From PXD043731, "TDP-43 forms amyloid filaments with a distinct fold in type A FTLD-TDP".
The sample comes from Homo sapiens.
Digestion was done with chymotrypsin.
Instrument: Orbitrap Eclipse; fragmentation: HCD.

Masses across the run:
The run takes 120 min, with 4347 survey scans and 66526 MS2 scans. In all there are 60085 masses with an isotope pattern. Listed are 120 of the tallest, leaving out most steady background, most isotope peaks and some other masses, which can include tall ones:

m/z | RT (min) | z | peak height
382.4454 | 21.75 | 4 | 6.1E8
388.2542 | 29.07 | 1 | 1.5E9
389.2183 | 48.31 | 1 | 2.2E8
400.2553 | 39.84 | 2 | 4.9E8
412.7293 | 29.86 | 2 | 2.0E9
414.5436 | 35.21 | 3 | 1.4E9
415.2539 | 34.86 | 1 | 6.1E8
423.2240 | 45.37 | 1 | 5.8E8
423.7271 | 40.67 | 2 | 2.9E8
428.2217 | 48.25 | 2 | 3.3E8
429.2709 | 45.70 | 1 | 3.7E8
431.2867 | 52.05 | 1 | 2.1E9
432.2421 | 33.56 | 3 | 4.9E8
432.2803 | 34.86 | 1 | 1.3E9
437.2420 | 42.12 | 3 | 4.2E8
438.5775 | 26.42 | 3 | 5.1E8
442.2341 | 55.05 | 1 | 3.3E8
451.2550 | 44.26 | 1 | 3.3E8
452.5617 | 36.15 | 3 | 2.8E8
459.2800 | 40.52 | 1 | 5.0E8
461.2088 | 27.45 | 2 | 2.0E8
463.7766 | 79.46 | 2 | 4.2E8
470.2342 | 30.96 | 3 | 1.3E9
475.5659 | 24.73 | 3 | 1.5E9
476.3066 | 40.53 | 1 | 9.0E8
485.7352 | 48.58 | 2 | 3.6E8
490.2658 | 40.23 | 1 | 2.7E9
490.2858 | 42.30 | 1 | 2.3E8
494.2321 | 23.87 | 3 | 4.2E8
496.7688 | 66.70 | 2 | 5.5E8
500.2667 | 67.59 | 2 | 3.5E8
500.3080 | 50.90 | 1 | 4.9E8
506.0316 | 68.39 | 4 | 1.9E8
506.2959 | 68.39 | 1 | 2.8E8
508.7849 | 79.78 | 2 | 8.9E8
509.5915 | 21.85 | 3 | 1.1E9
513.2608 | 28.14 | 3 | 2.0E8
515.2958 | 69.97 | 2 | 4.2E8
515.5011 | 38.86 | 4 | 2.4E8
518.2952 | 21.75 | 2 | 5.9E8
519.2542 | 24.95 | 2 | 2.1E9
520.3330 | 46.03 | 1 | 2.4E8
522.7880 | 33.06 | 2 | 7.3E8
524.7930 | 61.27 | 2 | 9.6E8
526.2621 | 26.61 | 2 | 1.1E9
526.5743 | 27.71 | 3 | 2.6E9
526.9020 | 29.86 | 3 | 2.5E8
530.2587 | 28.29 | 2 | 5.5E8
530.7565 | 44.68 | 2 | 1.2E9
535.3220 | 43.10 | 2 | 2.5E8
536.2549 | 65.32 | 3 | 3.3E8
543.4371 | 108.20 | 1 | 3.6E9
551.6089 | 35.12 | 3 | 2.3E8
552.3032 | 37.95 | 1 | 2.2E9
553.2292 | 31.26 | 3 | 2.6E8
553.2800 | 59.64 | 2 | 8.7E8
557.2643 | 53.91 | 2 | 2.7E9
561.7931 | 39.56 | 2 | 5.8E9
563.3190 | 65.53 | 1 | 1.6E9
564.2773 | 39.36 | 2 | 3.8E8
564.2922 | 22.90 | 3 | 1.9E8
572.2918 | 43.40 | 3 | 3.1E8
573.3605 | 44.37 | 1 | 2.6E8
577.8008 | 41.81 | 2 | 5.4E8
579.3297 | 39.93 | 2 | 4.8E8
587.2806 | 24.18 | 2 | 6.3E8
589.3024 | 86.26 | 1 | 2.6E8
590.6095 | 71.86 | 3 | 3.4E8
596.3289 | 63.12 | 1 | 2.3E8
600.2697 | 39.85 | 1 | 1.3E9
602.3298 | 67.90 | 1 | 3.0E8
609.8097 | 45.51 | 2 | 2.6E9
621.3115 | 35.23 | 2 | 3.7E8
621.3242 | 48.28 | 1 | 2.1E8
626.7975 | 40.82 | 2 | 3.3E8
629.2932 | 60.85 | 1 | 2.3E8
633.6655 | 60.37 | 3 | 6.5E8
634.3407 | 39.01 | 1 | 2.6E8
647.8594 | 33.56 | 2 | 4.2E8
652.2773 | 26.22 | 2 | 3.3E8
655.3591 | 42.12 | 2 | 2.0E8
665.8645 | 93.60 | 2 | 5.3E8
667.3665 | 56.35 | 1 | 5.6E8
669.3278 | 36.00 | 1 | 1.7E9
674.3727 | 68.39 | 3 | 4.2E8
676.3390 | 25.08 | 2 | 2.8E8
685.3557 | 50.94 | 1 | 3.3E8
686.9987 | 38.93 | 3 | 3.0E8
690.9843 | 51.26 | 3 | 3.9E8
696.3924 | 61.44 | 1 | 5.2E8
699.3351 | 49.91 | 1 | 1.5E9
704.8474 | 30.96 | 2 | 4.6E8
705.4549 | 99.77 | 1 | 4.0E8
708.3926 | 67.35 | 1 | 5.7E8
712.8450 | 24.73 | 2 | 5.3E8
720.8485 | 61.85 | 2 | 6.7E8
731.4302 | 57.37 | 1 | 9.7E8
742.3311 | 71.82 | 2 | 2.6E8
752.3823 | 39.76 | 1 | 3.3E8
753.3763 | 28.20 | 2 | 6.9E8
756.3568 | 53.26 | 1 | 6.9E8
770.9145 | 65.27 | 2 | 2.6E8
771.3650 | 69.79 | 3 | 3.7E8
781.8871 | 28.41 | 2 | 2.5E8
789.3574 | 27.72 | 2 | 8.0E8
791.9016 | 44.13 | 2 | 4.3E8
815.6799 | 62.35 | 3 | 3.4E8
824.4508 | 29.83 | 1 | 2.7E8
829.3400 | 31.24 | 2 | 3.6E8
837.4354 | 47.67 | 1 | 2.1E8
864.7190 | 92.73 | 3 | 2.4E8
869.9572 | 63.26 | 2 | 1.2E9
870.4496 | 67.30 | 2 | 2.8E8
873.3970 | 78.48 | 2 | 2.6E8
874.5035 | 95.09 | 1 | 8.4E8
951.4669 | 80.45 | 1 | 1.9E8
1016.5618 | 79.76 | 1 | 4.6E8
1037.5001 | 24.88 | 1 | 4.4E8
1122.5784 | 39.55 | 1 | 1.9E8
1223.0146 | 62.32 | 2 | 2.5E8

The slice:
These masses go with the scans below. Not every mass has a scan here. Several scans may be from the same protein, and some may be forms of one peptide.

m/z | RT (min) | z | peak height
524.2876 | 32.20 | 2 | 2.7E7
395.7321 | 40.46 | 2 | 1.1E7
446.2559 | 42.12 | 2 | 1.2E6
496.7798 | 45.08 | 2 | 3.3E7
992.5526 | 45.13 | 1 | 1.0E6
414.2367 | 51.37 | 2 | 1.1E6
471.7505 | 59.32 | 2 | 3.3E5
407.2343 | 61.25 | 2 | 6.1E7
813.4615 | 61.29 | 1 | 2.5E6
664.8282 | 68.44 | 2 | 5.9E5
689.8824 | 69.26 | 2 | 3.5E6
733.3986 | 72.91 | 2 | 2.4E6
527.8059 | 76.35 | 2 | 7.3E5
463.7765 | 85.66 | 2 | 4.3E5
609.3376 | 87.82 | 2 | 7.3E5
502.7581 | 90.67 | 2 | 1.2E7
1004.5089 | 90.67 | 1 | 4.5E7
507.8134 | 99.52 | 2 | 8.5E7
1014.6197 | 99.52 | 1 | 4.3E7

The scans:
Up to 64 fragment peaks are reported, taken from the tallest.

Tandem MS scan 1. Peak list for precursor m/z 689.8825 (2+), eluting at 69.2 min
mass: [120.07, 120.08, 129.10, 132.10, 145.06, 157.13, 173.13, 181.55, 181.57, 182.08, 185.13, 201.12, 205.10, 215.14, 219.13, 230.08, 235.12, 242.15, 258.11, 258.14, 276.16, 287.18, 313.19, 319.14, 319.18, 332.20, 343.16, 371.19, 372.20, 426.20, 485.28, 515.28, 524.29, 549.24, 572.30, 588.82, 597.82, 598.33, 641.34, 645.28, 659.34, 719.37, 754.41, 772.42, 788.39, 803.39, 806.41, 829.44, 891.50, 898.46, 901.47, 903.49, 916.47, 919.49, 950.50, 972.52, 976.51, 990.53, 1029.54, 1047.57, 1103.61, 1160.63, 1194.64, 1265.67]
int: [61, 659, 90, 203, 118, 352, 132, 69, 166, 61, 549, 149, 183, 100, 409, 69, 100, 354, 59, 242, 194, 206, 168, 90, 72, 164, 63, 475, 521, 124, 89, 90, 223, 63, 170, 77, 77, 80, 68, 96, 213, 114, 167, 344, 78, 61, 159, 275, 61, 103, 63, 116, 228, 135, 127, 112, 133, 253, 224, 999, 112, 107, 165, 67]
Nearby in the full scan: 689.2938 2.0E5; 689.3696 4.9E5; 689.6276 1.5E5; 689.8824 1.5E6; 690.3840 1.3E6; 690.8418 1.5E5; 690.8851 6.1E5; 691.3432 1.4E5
Best hit: IAFPSKTSASIGSL, near certain, 99%
Source protein: Myelin proteolipid protein (PLP1, P60201)
Labelled peaks: {"120.08": "imm(F)", "132.10": "y1", "145.06": "internal-GS", "157.13": "a2", "185.13": "b2", "201.12": "y2-H2O", "219.13": "y2", "258.14": "y3-H2O", "276.16": "y3", "313.19": "internal-PSK", "332.20": "b3", "515.28": "y11-H2O^2", "524.29": "y11^2", "572.30": "b12-NH3^2", "588.82": "y12-H2O^2", "597.82": "y12^2", "598.33": "y12^2+i", "903.49": "b9", "972.52": "b10-H2O", "990.53": "b10", "1047.57": "y11", "1103.61": "b11", "1160.63": "b12", "1194.64": "y12", "1265.67": "y13"}

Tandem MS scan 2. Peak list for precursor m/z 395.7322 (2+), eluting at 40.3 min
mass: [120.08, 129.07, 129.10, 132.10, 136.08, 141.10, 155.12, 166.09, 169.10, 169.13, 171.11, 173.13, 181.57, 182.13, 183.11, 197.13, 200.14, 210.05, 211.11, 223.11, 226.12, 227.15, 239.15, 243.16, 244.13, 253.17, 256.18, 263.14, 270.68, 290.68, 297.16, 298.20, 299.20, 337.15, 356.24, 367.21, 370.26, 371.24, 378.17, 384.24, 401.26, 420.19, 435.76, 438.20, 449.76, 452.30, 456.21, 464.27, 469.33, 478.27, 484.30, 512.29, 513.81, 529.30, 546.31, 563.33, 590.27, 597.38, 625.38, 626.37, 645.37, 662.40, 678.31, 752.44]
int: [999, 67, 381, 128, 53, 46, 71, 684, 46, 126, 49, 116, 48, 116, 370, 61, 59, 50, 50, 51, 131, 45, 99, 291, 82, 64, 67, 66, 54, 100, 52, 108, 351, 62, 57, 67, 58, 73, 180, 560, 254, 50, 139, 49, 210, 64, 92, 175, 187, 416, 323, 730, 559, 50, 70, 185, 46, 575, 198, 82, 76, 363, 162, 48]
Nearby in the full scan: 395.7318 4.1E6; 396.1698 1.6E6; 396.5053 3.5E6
Best hit: GAVRQIF, near certain, 99%
Source protein: Myelin proteolipid protein (PLP1, P60201)
Labelled peaks: {"120.08": "imm(F)", "129.07": "b2", "166.09": "y1", "200.14": "a3", "356.24": "a4", "367.21": "b4-NH3", "384.24": "b4", "484.30": "a5", "512.29": "b5", "546.31": "y4-NH3", "563.33": "y4", "597.38": "a6", "625.38": "b6", "645.37": "y5-NH3", "662.40": "y5"}

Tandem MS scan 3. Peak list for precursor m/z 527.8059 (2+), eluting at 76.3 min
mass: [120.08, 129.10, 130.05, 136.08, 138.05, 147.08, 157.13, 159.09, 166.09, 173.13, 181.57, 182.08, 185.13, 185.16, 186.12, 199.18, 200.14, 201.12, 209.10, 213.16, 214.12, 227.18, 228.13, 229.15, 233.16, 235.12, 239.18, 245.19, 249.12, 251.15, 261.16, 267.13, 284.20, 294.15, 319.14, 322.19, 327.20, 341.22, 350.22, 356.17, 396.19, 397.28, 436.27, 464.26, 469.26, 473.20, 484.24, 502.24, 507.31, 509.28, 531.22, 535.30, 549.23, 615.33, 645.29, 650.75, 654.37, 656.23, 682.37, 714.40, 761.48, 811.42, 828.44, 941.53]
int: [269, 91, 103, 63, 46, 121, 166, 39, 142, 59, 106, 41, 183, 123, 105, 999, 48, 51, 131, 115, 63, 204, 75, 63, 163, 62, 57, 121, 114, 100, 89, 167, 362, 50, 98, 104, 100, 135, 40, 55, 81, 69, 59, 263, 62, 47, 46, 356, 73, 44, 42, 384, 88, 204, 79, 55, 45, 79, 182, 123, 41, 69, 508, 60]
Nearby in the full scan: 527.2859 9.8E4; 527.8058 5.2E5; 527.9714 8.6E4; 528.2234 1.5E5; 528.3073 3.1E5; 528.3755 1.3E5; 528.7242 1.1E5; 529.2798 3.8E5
Best hit: LINVIHAFQ, near certain, 99%
Source protein: Myelin proteolipid protein (PLP1, P60201)
Labelled peaks: {"120.08": "imm(F)", "130.05": "y1-NH3", "147.08": "y1", "199.18": "a2", "227.18": "b2", "294.15": "y2", "322.19": "internal-IHA", "327.20": "internal-INV", "341.22": "b3", "350.22": "internal-VIH", "356.17": "internal-HAF", "464.26": "internal-NVIH", "469.26": "internal-IHAF", "484.24": "y4-H2O", "502.24": "y4", "615.33": "y5", "714.40": "y6", "761.48": "b7", "811.42": "y7-NH3", "828.44": "y7", "941.53": "y8"}

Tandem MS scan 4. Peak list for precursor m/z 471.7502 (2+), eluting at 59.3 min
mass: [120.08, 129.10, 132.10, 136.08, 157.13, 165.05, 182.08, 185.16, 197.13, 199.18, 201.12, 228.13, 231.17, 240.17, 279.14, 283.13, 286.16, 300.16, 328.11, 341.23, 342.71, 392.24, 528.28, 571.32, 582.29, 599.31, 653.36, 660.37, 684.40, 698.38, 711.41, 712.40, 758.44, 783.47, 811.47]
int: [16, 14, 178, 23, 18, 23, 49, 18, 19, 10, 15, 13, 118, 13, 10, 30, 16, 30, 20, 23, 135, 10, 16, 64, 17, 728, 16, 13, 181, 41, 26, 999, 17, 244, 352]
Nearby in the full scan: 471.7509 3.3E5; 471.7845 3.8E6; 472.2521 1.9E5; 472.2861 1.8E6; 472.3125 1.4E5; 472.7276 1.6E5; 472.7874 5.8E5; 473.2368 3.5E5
Best hit: no peptide assigned

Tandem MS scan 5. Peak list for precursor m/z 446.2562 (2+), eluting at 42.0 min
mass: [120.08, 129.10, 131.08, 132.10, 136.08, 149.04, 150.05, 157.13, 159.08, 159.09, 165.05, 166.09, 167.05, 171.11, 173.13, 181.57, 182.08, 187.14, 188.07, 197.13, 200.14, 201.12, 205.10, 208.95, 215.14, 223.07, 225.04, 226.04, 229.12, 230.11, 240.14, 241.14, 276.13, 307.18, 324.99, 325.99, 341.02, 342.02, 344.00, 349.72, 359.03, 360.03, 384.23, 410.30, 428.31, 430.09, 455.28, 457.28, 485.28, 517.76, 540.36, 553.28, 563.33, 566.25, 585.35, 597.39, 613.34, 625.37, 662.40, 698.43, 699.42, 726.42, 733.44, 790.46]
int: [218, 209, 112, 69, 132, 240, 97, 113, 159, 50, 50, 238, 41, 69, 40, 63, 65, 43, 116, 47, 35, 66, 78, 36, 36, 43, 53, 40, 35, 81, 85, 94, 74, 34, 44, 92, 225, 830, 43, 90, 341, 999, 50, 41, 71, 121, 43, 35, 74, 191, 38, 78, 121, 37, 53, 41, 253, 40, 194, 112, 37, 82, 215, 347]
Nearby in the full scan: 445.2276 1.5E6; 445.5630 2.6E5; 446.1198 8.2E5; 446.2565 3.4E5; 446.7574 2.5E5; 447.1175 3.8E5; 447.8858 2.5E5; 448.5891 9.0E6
Against scan 2, the neutral mass is about 101.05 Da heavier. Recurring here: that scan's y1, y4 and y5. Shifted by that mass: that scan's b2 to 230.11 (b3 here), b4 to 485.28 (b5 here), b5 to 613.34 (b6 here), b6 to 726.42 (b7 here).
Best hit: TGAVRQIF, near certain, 99%
Source protein: Myelin proteolipid protein (PLP1, P60201)
Labelled peaks: {"120.08": "imm(F)", "131.08": "a2", "159.08": "b2", "166.09": "y1", "230.11": "b3", "307.18": "b6^2", "384.23": "internal-VRQ", "485.28": "b5", "563.33": "y4", "585.35": "a6", "613.34": "b6", "662.40": "y5", "698.43": "a7", "726.42": "b7", "733.44": "y6", "790.46": "y7"}

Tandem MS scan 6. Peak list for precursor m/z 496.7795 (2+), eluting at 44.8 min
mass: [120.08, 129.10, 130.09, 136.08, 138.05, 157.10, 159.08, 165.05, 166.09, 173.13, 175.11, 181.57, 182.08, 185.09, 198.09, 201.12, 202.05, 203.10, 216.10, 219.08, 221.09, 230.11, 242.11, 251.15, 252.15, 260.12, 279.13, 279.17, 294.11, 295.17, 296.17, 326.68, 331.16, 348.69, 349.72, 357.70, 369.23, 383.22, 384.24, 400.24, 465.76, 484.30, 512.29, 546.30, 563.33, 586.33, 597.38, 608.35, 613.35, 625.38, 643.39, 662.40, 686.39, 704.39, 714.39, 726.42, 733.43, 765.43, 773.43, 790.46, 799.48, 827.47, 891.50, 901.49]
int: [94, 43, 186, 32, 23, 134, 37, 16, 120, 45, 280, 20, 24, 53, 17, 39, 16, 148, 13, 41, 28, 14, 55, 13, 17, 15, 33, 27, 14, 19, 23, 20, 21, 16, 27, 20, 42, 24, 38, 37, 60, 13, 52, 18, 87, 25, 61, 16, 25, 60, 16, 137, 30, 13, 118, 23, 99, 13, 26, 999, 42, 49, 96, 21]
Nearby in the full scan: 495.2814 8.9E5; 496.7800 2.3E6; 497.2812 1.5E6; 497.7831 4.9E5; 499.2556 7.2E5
Compared with scan 5, the neutral mass is about 101.05 Da heavier. The peaks in common include scan 5's y1, y4, y5, y6 and y7. Shifted by that mass, divided by the ion's charge: scan 5's b2 to 260.12 (b3 here), b3 to 331.16 (b4 here), b5 to 586.33 (b6 here), b6 to 714.39 (b7 here), b6^2 to 357.70 (b7^2 here).
Best hit: TTGAVRQIF, near certain, 99%
Source protein: Myelin proteolipid protein (PLP1, P60201)
Labelled peaks: {"120.08": "imm(F)", "159.08": "internal-TG", "166.09": "y1", "175.11": "a2", "185.09": "b2-H2O", "203.10": "b2", "230.11": "internal-TGA", "242.11": "b3-H2O", "260.12": "b3", "279.17": "y2", "331.16": "b4", "348.69": "b7-H2O^2", "357.70": "b7^2", "384.24": "internal-VRQ", "546.30": "y4-NH3", "563.33": "y4", "586.33": "b6", "662.40": "y5", "686.39": "a7", "714.39": "b7", "733.43": "y6", "773.43": "y7-NH3", "790.46": "y7", "799.48": "a8", "827.47": "b8", "891.50": "y8"}

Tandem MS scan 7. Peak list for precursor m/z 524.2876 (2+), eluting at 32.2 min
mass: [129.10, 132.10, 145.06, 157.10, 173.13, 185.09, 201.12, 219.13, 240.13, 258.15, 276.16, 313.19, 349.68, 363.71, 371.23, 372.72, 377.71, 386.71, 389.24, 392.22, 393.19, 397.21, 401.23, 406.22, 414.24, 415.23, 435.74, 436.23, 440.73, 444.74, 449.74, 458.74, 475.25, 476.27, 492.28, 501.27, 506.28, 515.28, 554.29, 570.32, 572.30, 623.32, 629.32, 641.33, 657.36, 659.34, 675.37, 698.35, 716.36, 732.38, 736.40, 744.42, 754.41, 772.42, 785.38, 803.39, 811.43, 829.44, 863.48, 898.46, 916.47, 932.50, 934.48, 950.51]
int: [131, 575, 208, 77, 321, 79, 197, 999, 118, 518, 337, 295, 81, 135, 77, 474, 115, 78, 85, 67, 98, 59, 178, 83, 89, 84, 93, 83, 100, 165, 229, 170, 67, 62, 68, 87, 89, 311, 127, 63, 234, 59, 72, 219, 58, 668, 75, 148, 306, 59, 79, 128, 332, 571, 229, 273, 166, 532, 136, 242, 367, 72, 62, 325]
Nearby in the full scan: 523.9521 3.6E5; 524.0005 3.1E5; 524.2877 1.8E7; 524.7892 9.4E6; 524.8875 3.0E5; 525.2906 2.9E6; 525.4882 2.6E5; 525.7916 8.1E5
Against scan 1, this peptide measures about 331.19 Da lighter. Recurring here: that scan's y1, y2 and y3. Moved by the same mass: that scan's b9 to 572.30 (b6 here), b10 to 659.34 (b7 here), b11 to 772.42 (b8 here), b12 to 829.44 (b9 here).
Best hit: PSKTSASIGSL, near certain, 99%
Source protein: Myelin proteolipid protein (PLP1, P60201)
Labelled peaks: {"132.10": "y1", "145.06": "internal-GS", "157.10": "a2", "185.09": "b2", "201.12": "y2-H2O", "219.13": "y2", "258.15": "y3-H2O", "276.16": "y3", "313.19": "b3", "371.23": "y4-H2O", "377.71": "b8-H2O^2", "386.71": "b8^2", "389.24": "y4", "406.22": "b9-H2O^2", "414.24": "b4", "415.23": "b9^2", "449.74": "b10-H2O^2", "458.74": "b10^2", "476.27": "y5", "501.27": "b5", "515.28": "prec-H2O^2", "554.29": "b6-H2O", "572.30": "b6", "641.33": "b7-H2O", "659.34": "b7", "744.42": "a8", "754.41": "b8-H2O", "772.42": "b8", "811.43": "b9-H2O", "829.44": "b9", "863.48": "y9", "898.46": "b10-H2O", "916.47": "b10", "932.50": "y10-H2O", "950.51": "y10"}

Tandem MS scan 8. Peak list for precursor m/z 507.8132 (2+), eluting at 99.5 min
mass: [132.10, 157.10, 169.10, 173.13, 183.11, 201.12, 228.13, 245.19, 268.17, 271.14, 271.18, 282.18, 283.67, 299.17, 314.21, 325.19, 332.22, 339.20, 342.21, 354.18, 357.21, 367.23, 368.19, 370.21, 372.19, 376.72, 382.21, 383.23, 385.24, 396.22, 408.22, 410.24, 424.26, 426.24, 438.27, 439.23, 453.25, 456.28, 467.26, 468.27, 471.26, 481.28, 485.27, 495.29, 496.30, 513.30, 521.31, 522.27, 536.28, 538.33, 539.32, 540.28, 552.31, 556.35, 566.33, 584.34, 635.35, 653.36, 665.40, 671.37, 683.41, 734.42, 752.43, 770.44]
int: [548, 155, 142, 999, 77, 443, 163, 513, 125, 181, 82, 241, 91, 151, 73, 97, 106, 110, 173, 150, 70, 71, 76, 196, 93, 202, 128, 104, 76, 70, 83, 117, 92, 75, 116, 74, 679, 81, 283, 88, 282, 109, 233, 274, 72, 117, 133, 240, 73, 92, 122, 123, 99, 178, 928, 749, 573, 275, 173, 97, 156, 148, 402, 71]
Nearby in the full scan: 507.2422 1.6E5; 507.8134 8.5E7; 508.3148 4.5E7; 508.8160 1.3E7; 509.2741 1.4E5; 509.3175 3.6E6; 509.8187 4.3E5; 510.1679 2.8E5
Best hit: VGAAATLVSLL, near certain, 99%
Source protein: Myelin proteolipid protein (PLP1, P60201)
Labelled peaks: {"132.10": "y1", "157.10": "b2", "173.13": "internal-SL-CO", "183.11": "internal-SL-H2O", "201.12": "internal-SL", "228.13": "b3", "245.19": "y2", "271.14": "internal-GAAA", "271.18": "a4", "299.17": "b4", "314.21": "y3-H2O", "332.22": "y3", "342.21": "a5", "357.21": "internal-AATL", "370.21": "b5", "385.24": "internal-ATLV", "453.25": "b6-H2O", "471.26": "b6", "556.35": "a7", "566.33": "b7-H2O", "584.34": "b7", "665.40": "b8-H2O", "683.41": "b8", "752.43": "b9-H2O", "770.44": "b9"}

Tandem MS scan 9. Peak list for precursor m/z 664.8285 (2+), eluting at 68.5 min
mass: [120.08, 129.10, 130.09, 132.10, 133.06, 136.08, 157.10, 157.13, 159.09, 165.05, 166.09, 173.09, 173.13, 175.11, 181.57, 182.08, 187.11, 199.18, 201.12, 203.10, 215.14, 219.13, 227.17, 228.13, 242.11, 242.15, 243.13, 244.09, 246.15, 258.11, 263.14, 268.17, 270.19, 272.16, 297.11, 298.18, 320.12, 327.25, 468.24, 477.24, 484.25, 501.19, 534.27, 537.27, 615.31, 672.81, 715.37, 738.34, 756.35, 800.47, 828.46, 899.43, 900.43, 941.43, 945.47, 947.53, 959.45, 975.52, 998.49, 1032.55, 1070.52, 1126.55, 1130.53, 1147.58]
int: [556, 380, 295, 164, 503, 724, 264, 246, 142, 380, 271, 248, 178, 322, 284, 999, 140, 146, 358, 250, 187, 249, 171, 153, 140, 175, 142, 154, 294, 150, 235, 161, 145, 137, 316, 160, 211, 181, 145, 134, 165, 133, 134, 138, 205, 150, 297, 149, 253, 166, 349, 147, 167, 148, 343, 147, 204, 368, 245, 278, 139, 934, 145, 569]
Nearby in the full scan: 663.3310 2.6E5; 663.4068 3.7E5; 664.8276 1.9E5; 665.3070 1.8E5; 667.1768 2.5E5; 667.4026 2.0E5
Against scan 6, this peptide measures about 336.10 Da heavier. The peaks in common include scan 6's b2. Moved by the same mass: that scan's y4 to 899.43 (y7 here), y5 to 998.49 (y8 here), y7 to 1126.55 (y10 here).
Best hit: TTGAVRQ(+0.98)IFGDY, near certain, 99%
Source protein: Myelin proteolipid protein (PLP1, P60201)
Labelled peaks: {"120.08": "imm(F)", "136.08": "imm(Y)", "175.11": "a2", "182.08": "y1", "203.10": "b2", "215.14": "internal-Q(+0.98)I-CO", "228.13": "internal-GAV", "242.11": "b3-H2O", "243.13": "internal-Q(+0.98)I", "297.11": "y2", "320.12": "internal-FGD", "501.19": "y4", "715.37": "b7", "828.46": "b8", "899.43": "y7", "900.43": "y7+i", "947.53": "a9", "975.52": "b9", "998.49": "y8", "1032.55": "b10", "1126.55": "y10", "1147.58": "b11"}

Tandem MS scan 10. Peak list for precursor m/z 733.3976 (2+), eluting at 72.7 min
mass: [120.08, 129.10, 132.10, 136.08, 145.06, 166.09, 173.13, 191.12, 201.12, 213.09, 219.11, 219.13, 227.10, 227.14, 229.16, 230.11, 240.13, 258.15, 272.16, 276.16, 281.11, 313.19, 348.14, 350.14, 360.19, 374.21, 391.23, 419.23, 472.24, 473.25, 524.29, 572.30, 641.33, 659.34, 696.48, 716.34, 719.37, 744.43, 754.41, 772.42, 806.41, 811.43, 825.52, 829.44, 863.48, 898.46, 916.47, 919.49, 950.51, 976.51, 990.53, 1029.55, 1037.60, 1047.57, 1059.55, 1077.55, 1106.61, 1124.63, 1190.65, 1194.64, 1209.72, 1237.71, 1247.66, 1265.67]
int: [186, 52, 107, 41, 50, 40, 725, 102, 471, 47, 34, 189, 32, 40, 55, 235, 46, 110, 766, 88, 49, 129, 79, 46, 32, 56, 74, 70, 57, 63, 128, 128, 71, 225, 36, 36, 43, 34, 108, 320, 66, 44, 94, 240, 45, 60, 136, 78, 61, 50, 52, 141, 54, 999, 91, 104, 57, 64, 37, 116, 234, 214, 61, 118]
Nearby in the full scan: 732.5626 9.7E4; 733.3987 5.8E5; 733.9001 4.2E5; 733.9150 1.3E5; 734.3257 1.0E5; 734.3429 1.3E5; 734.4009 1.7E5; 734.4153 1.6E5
Relative to scan 1, the neutral mass is about 87.03 Da heavier. The peaks in common include that scan's y1, y2, y3, y11, y11^2, y12 and y13. Moved by the same mass: scan 1's b2 to 272.16 (b3 here), b3 to 419.23 (b4 here), b9 to 990.53 (b10 here), b10 to 1077.55 (b11 here), b11 to 1190.65 (b12 here).
Best hit: SIAFPSKTSASIGSL, near certain, 99%
Source protein: Myelin proteolipid protein (PLP1, P60201)
Labelled peaks: {"120.08": "imm(F)", "132.10": "y1", "145.06": "internal-GS", "173.13": "a2", "191.12": "internal-AF-CO", "201.12": "b2", "219.11": "internal-AF", "219.13": "y2", "258.15": "y3-H2O", "272.16": "b3", "276.16": "y3", "313.19": "internal-PSK", "391.23": "a4", "419.23": "b4", "524.29": "y11^2", "572.30": "internal-PSKTSA", "659.34": "b14-NH3^2", "863.48": "y9", "919.49": "b9", "950.51": "y10", "990.53": "b10", "1029.55": "y11-H2O", "1047.57": "y11", "1059.55": "b11-H2O", "1077.55": "b11", "1190.65": "b12", "1194.64": "y12", "1247.66": "b13", "1265.67": "y13"}

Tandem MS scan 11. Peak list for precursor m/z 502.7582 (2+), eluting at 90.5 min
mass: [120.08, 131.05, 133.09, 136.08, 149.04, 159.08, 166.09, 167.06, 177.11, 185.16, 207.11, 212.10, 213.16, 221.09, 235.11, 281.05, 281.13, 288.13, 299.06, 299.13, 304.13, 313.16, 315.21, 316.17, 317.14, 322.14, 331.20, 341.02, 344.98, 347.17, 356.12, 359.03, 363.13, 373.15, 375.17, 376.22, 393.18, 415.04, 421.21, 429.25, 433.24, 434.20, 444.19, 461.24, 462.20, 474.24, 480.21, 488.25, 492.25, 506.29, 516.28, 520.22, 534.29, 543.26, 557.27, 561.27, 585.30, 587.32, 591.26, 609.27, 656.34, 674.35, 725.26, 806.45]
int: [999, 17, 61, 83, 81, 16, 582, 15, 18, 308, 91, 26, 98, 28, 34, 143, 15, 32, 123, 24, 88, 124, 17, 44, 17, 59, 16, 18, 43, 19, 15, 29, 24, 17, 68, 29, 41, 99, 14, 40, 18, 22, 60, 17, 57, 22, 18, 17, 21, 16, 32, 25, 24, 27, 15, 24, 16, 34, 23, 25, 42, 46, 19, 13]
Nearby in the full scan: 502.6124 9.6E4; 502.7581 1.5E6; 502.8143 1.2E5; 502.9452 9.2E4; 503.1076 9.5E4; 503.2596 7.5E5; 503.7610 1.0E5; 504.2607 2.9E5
Best hit: VIYGTASFF, near certain, 99%
Source protein: Myelin proteolipid protein (PLP1, P60201)
Labelled peaks: {"120.08": "imm(F)", "136.08": "imm(Y)", "159.08": "internal-GT", "166.09": "y1", "185.16": "a2", "207.11": "internal-SF-CO", "213.16": "b2", "235.11": "internal-SF", "304.13": "internal-YGT-H2O", "313.16": "y2", "317.14": "internal-GTAS", "322.14": "internal-YGT", "376.22": "b3", "393.18": "internal-YGTA", "433.24": "b4", "516.28": "b5-H2O", "534.29": "b5", "587.32": "b6-H2O", "674.35": "b7-H2O"}

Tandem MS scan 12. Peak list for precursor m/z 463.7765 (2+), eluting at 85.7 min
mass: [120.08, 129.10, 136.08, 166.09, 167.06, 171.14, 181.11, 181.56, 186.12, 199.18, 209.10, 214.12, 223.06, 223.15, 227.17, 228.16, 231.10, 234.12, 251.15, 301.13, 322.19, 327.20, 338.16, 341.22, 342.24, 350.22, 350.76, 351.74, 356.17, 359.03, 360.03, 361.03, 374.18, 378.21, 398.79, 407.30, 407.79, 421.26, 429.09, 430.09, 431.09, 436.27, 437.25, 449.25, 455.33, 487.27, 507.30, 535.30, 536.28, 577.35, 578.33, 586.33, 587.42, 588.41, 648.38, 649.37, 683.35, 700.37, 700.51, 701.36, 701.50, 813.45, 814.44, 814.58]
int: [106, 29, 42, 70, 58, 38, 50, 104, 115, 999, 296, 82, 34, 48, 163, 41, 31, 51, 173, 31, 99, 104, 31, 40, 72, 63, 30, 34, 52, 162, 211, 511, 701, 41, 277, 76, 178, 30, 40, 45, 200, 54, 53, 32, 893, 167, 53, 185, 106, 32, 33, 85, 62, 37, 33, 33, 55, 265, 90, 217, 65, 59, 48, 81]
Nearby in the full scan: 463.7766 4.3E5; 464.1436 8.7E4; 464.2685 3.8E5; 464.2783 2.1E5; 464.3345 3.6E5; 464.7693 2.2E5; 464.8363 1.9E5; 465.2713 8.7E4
Against scan 3, this peptide measures about 128.06 Da lighter. The peaks in common include that scan's b2 and b3. Moved by the same mass: scan 3's y2 to 166.09 (y1 here), y4 to 374.18 (y3 here), y5 to 487.27 (y4 here), y6 to 586.33 (y5 here), y7 to 700.37 (y6 here).
Best hit: LINVIHAF, near certain, 99%
Source protein: Myelin proteolipid protein (PLP1, P60201)
Labelled peaks: {"120.08": "imm(F)", "166.09": "y1", "199.18": "a2", "227.17": "b2", "322.19": "internal-IHA", "327.20": "internal-INV", "341.22": "b3", "350.22": "internal-VIH", "356.17": "y3-H2O", "374.18": "y3", "421.26": "internal-VIHA", "487.27": "y4", "586.33": "y5", "683.35": "y6-NH3", "700.37": "y6", "813.45": "y7"}

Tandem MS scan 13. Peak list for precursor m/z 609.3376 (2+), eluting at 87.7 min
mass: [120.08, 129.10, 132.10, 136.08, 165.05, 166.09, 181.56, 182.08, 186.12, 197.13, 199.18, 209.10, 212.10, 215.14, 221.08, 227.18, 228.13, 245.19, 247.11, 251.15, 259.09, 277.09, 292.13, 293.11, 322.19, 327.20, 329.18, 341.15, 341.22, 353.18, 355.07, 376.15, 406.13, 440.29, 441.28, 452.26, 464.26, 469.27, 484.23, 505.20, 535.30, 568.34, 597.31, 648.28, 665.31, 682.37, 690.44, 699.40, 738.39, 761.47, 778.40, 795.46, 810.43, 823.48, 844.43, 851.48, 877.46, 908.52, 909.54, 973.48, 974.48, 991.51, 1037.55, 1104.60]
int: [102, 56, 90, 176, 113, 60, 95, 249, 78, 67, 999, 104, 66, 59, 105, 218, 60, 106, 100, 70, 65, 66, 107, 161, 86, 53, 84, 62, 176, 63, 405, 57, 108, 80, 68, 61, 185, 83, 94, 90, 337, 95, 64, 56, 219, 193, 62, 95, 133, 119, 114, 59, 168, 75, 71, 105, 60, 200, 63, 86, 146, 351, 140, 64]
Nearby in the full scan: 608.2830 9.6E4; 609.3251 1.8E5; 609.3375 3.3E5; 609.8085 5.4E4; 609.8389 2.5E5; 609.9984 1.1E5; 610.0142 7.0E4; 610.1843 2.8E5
Against scan 3, this peptide measures about 163.06 Da heavier. Recurring here: that scan's b2, b3 and b7. Moved by the same mass: scan 3's y4 to 665.31 (y5 here), y5 to 778.40 (y6 here), y6 to 877.46 (y7 here), y7 to 991.51 (y8 here), y8 to 1104.60 (y9 here).
Best hit: LINVIHAFQY, near certain, 99%
Source protein: Myelin proteolipid protein (PLP1, P60201)
Labelled peaks: {"120.08": "imm(F)", "136.08": "imm(Y)", "182.08": "y1", "199.18": "a2", "209.10": "internal-HA", "227.18": "b2", "228.13": "internal-IN", "251.15": "internal-IH", "292.13": "y2-H2O", "293.11": "y2-NH3", "322.19": "internal-IHA", "327.20": "internal-INV", "341.22": "b3", "440.29": "b4", "464.26": "internal-NVIH", "484.23": "internal-HAFQ", "648.28": "y5-NH3", "665.31": "y5", "690.44": "b6", "761.47": "b7", "778.40": "y6", "877.46": "y7", "908.52": "b8", "974.48": "y8-NH3", "991.51": "y8", "1104.60": "y9"}

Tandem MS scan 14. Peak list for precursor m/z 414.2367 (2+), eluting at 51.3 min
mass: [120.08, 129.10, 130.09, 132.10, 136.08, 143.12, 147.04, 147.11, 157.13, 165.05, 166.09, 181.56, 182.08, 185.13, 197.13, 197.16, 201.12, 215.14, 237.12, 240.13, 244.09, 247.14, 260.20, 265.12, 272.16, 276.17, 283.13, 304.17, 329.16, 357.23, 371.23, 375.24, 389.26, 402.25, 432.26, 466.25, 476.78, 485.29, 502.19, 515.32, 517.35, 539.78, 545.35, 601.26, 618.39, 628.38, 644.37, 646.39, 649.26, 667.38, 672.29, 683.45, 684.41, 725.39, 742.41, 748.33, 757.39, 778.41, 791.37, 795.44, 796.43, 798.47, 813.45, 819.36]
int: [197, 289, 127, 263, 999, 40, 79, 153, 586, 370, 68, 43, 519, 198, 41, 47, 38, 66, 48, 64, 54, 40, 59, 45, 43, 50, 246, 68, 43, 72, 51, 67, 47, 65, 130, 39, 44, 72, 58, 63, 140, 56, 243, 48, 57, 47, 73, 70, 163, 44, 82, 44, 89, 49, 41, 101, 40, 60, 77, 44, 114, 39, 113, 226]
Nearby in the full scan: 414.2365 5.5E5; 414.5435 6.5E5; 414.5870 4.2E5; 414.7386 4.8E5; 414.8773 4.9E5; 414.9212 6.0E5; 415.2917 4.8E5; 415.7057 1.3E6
Best hit: KFVGITY, near certain, 99%
Source protein: Myelin proteolipid protein (PLP1, P60201)
Labelled peaks: {"120.08": "imm(F)", "136.08": "imm(Y)", "182.08": "y1", "265.12": "y2-H2O", "272.16": "internal-GIT", "276.17": "b2", "283.13": "y2", "304.17": "internal-FVG", "357.23": "b3-H2O", "371.23": "internal-VGIT", "375.24": "b3", "432.26": "b4", "517.35": "a5", "545.35": "b5", "618.39": "a6", "628.38": "b6-H2O", "646.39": "b6"}

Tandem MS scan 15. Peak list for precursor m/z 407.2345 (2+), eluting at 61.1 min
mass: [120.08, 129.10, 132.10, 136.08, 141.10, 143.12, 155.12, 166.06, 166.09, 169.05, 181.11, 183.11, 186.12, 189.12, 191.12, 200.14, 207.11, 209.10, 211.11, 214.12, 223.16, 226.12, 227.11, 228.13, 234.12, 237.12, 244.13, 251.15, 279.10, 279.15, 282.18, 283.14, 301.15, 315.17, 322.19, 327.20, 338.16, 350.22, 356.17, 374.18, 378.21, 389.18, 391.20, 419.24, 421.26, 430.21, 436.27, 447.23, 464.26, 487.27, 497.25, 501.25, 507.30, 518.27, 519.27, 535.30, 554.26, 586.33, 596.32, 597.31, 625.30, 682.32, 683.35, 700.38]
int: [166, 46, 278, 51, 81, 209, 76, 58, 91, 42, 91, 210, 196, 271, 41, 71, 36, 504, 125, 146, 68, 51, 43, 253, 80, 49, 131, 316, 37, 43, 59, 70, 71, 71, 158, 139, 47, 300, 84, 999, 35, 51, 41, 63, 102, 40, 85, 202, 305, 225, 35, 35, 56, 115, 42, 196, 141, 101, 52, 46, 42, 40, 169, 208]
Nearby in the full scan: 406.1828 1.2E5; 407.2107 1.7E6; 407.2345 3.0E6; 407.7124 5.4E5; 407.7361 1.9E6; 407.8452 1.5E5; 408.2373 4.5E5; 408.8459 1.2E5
Compared with scan 12, this peptide measures about 113.08 Da lighter. Recurring here: scan 12's y1, y3, y4, y5 and y6. Moved by the same mass: scan 12's b3 to 228.13 (b2 here).
Best hit: INVIHAF, near certain, 99%
Source protein: Myelin proteolipid protein (PLP1, P60201)
Labelled peaks: {"120.08": "imm(F)", "166.09": "y1", "200.14": "a2", "211.11": "b2-NH3", "228.13": "b2", "237.12": "y2", "322.19": "internal-IHA", "327.20": "b3", "350.22": "internal-VIH", "356.17": "y3-H2O", "374.18": "y3", "421.26": "internal-VIHA", "464.26": "internal-NVIH", "487.27": "y4", "586.33": "y5", "683.35": "y6-NH3", "700.38": "y6"}

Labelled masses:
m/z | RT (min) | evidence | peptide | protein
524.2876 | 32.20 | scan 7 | PSKTSASIGSL | PLP1
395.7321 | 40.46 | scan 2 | GAVRQIF | PLP1
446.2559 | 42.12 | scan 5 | TGAVRQIF | PLP1
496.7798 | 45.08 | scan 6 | TTGAVRQIF | PLP1
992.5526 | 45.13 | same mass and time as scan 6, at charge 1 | TTGAVRQIF | PLP1
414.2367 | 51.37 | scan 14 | KFVGITY | PLP1
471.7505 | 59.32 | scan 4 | unknown | -
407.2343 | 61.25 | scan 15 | INVIHAF | PLP1
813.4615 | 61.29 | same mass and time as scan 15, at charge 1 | INVIHAF | PLP1
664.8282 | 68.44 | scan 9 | TTGAVRQ(+0.98)IFGDY | PLP1
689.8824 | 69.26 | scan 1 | IAFPSKTSASIGSL | PLP1
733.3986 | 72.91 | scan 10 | SIAFPSKTSASIGSL | PLP1
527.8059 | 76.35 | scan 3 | LINVIHAFQ | PLP1
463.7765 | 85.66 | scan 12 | LINVIHAF | PLP1
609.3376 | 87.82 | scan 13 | LINVIHAFQY | PLP1
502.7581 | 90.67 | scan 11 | VIYGTASFF | PLP1
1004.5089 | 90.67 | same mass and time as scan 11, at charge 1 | VIYGTASFF | PLP1
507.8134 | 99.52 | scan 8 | VGAAATLVSLL | PLP1
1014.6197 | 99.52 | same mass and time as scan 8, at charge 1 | VGAAATLVSLL | PLP1

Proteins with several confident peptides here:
- Scans 1, 2, 3, 5, 6, 7, 8, 9, 10, 11, 12, 13, 14 and 15: 14 peptides of Myelin proteolipid protein (PLP1, P60201). These scans cover residues 61-79, 93-104, 151-157, 186-200 and 245-255 of its 277 residues.